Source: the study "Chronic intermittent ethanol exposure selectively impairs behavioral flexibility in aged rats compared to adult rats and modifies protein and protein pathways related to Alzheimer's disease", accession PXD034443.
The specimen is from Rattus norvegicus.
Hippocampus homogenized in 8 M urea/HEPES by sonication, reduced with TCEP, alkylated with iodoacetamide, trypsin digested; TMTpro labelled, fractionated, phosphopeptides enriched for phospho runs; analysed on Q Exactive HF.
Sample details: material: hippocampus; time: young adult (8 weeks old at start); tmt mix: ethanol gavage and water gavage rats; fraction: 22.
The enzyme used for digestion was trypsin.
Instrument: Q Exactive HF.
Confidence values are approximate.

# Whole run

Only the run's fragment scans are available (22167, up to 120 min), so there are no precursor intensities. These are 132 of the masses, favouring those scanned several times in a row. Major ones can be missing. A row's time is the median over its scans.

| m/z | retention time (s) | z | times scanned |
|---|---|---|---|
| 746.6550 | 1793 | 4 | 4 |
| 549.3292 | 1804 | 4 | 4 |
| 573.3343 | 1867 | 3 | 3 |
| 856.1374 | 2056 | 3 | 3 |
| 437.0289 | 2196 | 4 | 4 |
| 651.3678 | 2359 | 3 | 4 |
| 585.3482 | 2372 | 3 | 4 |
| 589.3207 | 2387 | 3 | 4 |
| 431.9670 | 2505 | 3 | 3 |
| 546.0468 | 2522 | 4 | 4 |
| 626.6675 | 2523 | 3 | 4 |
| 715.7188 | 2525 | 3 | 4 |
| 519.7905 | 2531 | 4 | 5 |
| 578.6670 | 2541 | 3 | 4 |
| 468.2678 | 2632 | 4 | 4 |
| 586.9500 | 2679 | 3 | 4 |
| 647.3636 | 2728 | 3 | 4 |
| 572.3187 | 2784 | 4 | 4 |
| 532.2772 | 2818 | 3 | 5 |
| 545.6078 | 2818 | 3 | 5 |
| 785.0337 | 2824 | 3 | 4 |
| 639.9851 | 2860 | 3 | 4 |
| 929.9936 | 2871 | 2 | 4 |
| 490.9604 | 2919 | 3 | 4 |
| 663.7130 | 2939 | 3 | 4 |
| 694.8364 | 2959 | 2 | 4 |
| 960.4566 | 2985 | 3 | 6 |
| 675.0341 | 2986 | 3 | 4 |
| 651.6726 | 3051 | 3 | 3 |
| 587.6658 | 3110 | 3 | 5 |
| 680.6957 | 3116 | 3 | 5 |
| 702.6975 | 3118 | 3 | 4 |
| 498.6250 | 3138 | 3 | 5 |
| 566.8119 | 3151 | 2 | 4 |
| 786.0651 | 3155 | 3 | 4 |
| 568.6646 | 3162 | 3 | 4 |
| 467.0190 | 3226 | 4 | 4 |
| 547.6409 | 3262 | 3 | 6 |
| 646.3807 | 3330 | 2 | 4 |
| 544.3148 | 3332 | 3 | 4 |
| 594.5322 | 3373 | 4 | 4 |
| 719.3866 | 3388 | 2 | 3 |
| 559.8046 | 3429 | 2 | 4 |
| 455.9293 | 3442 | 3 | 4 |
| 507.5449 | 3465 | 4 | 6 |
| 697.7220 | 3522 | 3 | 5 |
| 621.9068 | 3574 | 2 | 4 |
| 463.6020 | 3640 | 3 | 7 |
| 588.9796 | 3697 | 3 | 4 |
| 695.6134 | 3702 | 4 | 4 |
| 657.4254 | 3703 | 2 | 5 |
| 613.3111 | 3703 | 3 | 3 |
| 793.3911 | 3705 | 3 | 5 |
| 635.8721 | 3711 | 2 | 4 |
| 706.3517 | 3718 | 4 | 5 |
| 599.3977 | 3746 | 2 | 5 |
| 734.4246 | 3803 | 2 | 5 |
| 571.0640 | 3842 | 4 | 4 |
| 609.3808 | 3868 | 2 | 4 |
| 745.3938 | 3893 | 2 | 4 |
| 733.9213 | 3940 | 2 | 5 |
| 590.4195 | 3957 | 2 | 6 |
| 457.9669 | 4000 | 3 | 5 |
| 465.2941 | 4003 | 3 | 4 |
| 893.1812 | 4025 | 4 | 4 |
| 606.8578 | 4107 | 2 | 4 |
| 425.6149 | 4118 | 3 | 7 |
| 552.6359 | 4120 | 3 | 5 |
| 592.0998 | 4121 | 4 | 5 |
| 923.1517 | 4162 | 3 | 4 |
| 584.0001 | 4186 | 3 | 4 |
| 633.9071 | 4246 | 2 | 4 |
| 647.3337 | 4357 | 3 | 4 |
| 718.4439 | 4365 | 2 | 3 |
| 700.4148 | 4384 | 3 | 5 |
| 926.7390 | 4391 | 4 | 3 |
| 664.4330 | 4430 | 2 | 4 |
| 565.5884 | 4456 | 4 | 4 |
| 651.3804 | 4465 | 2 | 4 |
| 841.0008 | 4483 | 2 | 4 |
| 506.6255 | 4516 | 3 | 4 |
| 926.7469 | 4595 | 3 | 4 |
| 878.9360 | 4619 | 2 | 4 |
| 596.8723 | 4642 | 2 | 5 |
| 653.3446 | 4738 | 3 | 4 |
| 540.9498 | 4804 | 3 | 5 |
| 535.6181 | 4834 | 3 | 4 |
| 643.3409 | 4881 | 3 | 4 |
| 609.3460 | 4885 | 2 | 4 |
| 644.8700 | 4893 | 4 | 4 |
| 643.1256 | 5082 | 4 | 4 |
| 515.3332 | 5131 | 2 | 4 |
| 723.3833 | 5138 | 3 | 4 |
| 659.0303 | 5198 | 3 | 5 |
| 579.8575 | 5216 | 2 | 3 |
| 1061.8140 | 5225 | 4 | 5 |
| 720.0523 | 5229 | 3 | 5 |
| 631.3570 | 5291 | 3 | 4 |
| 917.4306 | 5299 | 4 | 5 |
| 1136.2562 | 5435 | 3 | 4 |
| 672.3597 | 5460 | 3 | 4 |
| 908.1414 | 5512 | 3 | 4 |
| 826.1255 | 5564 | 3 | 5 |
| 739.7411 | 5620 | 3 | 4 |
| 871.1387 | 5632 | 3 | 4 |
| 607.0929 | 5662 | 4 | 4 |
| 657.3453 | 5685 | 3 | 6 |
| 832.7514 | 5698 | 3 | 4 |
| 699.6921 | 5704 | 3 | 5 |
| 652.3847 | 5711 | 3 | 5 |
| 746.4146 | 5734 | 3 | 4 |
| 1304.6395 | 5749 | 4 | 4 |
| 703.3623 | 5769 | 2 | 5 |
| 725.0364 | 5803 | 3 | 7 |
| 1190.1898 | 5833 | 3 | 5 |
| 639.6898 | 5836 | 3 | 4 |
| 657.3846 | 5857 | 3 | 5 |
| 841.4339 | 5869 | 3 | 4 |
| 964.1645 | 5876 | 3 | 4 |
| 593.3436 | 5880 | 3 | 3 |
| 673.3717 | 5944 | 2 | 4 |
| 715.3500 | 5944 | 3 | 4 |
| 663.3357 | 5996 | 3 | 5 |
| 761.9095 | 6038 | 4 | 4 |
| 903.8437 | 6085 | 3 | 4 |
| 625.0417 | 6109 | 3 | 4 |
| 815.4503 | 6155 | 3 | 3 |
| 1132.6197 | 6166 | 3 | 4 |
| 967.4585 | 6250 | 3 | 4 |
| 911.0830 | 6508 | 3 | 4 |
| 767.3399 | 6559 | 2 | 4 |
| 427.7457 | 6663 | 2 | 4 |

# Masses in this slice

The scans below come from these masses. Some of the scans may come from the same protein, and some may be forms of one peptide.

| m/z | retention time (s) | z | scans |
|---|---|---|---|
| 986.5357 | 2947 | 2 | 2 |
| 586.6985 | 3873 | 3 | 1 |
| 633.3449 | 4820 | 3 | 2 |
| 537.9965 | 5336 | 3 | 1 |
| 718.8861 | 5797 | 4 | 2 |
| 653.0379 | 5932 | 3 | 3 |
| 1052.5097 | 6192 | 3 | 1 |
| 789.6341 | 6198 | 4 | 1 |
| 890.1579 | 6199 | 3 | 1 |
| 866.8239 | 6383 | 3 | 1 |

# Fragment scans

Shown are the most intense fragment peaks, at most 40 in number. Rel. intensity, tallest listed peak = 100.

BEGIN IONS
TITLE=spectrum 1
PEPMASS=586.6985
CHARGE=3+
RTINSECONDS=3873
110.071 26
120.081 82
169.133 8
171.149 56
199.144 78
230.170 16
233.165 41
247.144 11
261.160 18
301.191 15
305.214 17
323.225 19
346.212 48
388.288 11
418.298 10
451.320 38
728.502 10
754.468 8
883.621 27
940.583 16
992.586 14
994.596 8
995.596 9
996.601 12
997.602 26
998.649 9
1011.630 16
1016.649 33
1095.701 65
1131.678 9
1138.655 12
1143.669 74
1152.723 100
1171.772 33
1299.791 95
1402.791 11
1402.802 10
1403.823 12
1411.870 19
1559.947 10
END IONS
Assignments:
120.081,imm(F)
171.149,a2
199.144,b2
233.165,int FI-CO
247.144,int VF
261.160,int FI
305.214,whole tag
346.212,b3
451.320,y1
883.621,y2
998.649,y3
1095.701,y4
1152.723,y5
1299.791,y6
1559.947,y8
Peptide call: VVFIFGPDK(tmtpro)K(tmtpro) (99%)
Protein: Peroxiredoxin-6 (Prdx6, O35244)

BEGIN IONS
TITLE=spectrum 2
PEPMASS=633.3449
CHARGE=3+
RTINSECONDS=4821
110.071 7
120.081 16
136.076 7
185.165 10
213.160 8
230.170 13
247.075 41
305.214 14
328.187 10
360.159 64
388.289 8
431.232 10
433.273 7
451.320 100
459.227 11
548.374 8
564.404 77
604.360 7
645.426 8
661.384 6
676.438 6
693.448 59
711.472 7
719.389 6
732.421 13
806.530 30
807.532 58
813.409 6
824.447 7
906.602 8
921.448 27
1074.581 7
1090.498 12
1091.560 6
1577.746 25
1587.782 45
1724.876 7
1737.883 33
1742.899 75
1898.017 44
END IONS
Assignments:
136.076,imm(Y)
305.214,whole tag
433.273,b1
451.320,y1
564.404,y2
824.447,b4
1074.581,y6
1090.498,b6
1898.017,parent
Peptide call: (tmtpro)-QYLDEDMLLK(tmtpro) + a sodium ion in place of a proton (+21.982 Da) (site open) (90%)
Protein: Secretogranin-2 (Scg2, P10362)

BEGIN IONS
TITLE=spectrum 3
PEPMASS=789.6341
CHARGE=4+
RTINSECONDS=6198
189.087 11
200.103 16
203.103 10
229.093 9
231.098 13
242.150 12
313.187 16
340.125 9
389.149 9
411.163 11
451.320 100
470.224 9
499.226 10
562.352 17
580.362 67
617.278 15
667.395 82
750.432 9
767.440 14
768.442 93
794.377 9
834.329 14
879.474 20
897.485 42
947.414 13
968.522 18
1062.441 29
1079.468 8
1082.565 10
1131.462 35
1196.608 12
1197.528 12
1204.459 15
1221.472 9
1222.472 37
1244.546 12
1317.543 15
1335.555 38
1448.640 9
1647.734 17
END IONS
Assignments:
189.087,int TS
200.103,int QA
203.103,a2
229.093,int NN
231.098,b2
242.150,int LQ
313.187,int LQA
389.149,int C(cam)LD
451.320,y1
470.224,b5-H2O
562.352,y2-H2O
580.362,y2
617.278,b6
667.395,y3
750.432,y4-H2O
768.442,y4
834.329,b8
879.474,y5-H2O
897.485,y5
947.414,b9
968.522,y6
1062.441,b10
1082.565,y7
1196.608,y8
1204.459,b11-H2O
1222.472,b11
1317.543,b12-H2O
1335.555,b12
1448.640,b13
1647.734,b15
Peptide call: TEGSLEGC(cam)LDC(cam)LLQALAQNNAETSEK(tmtpro) (99%)
Protein: Rap1 GTPase-GDP dissociation stimulator 1 (Rap1gds1, A0A0G2K1D2)

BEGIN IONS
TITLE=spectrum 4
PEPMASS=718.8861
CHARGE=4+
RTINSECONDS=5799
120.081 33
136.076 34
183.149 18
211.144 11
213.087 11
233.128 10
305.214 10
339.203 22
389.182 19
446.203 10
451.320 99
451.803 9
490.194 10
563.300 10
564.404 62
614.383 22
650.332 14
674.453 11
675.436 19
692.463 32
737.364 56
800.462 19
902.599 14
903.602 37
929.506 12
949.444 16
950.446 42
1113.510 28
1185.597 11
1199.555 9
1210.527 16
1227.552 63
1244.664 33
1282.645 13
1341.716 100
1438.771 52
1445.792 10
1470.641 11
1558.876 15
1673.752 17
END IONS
Assignments:
136.076,imm(Y)
305.214,whole tag
339.203,int PLQ
389.182,int PYQ
446.203,int PYQG
451.320,y1
451.803,y5^2
490.194,int PDYN
563.300,b2
564.404,y2
650.332,b3
674.453,y3-H2O
675.436,y3-NH3
692.463,y3
737.364,b4
902.599,y5
949.444,b6
Peptide call: (tmtpro)-EESSPDYNPYQGISVPLQLK(tmtpro) (90%)
Protein: Secretogranin-2 (Scg2, P10362)

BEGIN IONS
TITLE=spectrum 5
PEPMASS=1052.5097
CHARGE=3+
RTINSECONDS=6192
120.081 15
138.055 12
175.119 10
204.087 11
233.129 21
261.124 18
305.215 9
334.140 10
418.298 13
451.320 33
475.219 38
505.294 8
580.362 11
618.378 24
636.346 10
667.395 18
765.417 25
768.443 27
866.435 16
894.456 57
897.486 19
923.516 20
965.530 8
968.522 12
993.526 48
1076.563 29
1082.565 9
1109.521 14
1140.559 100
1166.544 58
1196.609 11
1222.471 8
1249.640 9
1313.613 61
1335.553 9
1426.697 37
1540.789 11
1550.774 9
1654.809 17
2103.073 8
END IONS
Same neutral mass as scan 3, in a different charge state and at about the same time. Shared peaks include scan 3's y1, y2, y3, y4, y5, y6, y7 and y8.
Assignments:
305.215,whole tag
451.320,y1
580.362,y2
667.395,y3
768.443,y4
897.486,y5
968.522,y6
1082.565,y7
1196.609,y8
1222.471,b11
1335.553,b12
Peptide call: TEGSLEGC(cam)LDC(cam)LLQALAQNNAETSEK(tmtpro) (90%)
Protein: Rap1 GTPase-GDP dissociation stimulator 1 (Rap1gds1, A0A0G2K1D2)

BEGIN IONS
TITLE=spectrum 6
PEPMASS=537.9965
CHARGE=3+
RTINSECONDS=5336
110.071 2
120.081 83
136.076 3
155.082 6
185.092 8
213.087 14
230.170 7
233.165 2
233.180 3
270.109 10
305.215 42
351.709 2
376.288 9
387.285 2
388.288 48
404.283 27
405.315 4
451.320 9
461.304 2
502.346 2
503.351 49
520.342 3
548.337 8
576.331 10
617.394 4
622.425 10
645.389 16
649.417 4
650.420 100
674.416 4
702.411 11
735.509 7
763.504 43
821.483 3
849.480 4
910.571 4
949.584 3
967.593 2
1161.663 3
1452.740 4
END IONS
Assignments:
120.081,imm(F)
155.082,int GP
305.215,whole tag
351.709,y4^2
376.288,a1
404.283,b1
451.320,y1
503.351,b2
548.337,y2
622.425,a3
645.389,y3
650.420,b3
702.411,y4
735.509,a4
763.504,b4
849.480,y5
910.571,b5
949.584,b6-H2O
967.593,b6
1161.663,b8
Peptide call: (tmtpro)-VVFIFGPD(-h2o)K(tmtpro) (90%)
Protein: Peroxiredoxin-6 (Prdx6, O35244)

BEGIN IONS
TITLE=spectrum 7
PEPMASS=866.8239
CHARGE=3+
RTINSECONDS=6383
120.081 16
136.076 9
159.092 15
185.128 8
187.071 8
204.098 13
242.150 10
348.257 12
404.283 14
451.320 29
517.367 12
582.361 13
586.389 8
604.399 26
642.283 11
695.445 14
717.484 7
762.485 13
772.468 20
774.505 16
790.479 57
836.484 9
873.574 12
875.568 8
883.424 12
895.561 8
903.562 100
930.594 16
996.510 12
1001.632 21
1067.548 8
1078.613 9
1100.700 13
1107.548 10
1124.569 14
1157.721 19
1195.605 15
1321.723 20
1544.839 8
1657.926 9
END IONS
Assignments:
159.092,imm(W)
185.128,int LA
187.071,y2-NH3
204.098,y2
242.150,int QL
404.283,b1
517.367,b2
586.389,b3-H2O
604.399,b3
642.283,int PSNSQQ
762.485,a4
772.468,b4-H2O
790.479,b4
875.568,a5
903.562,b5
1544.839,b11
1657.926,b12
Peptide call: (tmtpro)-VLSWIPSNSQQLQLAGALAIAN (90%)
Protein: Rap1 GTPase-GDP dissociation stimulator 1 (Rap1gds1, A0A0G2K1D2)

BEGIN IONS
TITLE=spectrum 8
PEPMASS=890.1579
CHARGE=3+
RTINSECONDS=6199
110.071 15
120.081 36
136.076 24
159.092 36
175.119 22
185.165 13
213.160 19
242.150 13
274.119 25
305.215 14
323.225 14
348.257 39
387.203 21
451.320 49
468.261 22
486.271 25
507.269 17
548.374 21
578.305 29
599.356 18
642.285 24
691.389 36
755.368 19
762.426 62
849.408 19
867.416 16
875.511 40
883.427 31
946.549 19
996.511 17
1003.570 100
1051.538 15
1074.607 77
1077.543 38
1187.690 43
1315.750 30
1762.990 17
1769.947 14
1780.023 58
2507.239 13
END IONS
Assignments:
120.081,imm(F)
159.092,imm(W)
175.119,y1
185.165,a2
213.160,b2
242.150,int QL
274.119,int SW
387.203,int LSW
468.261,b4-H2O
486.271,b4
507.269,y4
578.305,y5
599.356,b5
642.285,int PSNSQQ
691.389,y6
762.426,y7
875.511,y8
946.549,y9
1003.570,y10
1074.607,y11
1187.690,y12
1315.750,y13
Peptide call: VLSWIPSNSQQLQLAGALAIANFAR (99%)
Protein: Rap1 GTPase-GDP dissociation stimulator 1 (Rap1gds1, A0A0G2K1D2)

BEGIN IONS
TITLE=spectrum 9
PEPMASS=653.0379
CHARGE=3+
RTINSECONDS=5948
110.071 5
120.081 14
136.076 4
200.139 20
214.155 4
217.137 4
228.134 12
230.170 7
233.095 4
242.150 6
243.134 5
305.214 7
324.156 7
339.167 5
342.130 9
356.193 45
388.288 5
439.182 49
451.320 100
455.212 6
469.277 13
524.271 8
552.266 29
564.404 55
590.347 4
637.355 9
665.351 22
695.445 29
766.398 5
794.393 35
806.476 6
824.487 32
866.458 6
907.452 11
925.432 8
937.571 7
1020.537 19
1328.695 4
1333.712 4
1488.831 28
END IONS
Assignments:
200.139,a2
214.155,int LQ-CO
228.134,b2
242.150,int LQ
243.134,int IE
305.214,whole tag
324.156,int PPE
339.167,b3-NH3
342.130,int PED
356.193,b3
439.182,int PPED
451.320,y1
455.212,int PEDL
469.277,b4
552.266,int PPEDL
564.404,y2
665.351,int PPEDLI
695.445,y3
806.476,y4-H2O
824.487,y4
907.452,b8
937.571,y5
1020.537,b9
1488.831,y10
Peptide call: NLQIPPEDLIEMLK(tmtpro) (99%)
Protein: Secretogranin-2 (Scg2, P10362)

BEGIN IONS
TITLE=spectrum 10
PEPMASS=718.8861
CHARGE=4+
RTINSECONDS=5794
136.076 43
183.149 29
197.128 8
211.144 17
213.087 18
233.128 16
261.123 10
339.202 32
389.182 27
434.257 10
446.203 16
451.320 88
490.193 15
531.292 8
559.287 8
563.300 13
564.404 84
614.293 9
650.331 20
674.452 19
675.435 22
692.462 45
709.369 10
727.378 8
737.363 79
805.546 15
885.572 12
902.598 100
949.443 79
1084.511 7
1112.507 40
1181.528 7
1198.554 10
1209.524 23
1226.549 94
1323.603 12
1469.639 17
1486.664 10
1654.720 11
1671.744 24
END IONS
The same precursor as scan 4 and at about the same time. Recurring here: scan 4's b2, b3, b4, b6, y1, y2, y3 and y5.
Assignments:
136.076,imm(Y)
183.149,int PL-CO
197.128,int VP
211.144,int PL
213.087,int PD
233.128,int PY-CO
261.123,int PY
339.202,int PLQ
389.182,int PYQ
434.257,b1
446.203,int PYQG
451.320,y1
490.193,int PDYN
559.287,int PYQGI
563.300,b2
564.404,y2
650.331,b3
674.452,y3-H2O
675.435,y3-NH3
692.462,y3
709.369,a4
737.363,b4
805.546,y4
885.572,y5-NH3
902.598,y5
949.443,b6
1084.511,a7
1112.507,b7
1198.554,a8
1209.524,b8-NH3
1226.549,b8
1323.603,b9
1469.639,b10-NH3
1486.664,b10
1654.720,b12-NH3
1671.744,b12
Peptide call: (tmtpro)-EESSPDYNPYQGISVPLQLK(tmtpro) (99%)
Protein: Secretogranin-2 (Scg2, P10362)

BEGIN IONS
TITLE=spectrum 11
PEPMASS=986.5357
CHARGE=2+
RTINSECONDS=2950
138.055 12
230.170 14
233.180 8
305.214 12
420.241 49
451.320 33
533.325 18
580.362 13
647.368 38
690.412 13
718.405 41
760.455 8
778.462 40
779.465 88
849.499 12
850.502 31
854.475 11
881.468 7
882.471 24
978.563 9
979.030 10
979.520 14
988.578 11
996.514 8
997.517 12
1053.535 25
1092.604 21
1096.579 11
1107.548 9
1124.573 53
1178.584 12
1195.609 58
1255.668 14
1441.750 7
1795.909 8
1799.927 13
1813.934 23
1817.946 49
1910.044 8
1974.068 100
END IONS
Assignments:
305.214,whole tag
420.241,b1
451.320,y1
533.325,b2
580.362,y2
647.368,b3
690.412,a4
718.405,b4
760.455,y4-H2O
778.462,y4
849.499,y5
881.468,b5
Peptide call: (tmtpro)-DINAYNGAAPTEK(tmtpro) (99%)
Protein: Peroxiredoxin-6 (Prdx6, O35244)

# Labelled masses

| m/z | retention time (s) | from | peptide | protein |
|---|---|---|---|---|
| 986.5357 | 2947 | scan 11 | (tmtpro)-DINAYNGAAPTEK(tmtpro) | Prdx6 |
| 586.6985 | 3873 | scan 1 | VVFIFGPDK(tmtpro)K(tmtpro) | Prdx6 |
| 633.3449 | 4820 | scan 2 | (tmtpro)-QYLDEDMLLK(tmtpro) plus a sodium ion in place of a proton (+21.982 Da), site not determined | Scg2 |
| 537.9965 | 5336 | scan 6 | (tmtpro)-VVFIFGPD(-h2o)K(tmtpro) | Prdx6 |
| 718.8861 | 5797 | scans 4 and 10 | (tmtpro)-EESSPDYNPYQGISVPLQLK(tmtpro) | Scg2 |
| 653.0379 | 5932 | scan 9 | NLQIPPEDLIEMLK(tmtpro) | Scg2 |
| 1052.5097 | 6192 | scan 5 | TEGSLEGC(cam)LDC(cam)LLQALAQNNAETSEK(tmtpro) | Rap1gds1 |
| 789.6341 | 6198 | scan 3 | TEGSLEGC(cam)LDC(cam)LLQALAQNNAETSEK(tmtpro) | Rap1gds1 |
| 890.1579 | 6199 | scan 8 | VLSWIPSNSQQLQLAGALAIANFAR | Rap1gds1 |
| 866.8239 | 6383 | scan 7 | (tmtpro)-VLSWIPSNSQQLQLAGALAIAN | Rap1gds1 |

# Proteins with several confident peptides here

- Scans 1, 6 and 11: 3 peptides of Peroxiredoxin-6 (Prdx6, O35244). These scans cover residues 85-97 and 133-142 of its 224 residues.
- Scans 2, 4, 9 and 10: 3 peptides of Secretogranin-2 (Scg2, P10362). These scans cover residues 72-91, 359-372 and 585-594 of its 619 residues.
- Scans 3, 5, 7 and 8: 3 peptides of Rap1 GTPase-GDP dissociation stimulator 1 (Rap1gds1, A0A0G2K1D2). These scans cover residues 19-44 and 321-345 of its 607 residues.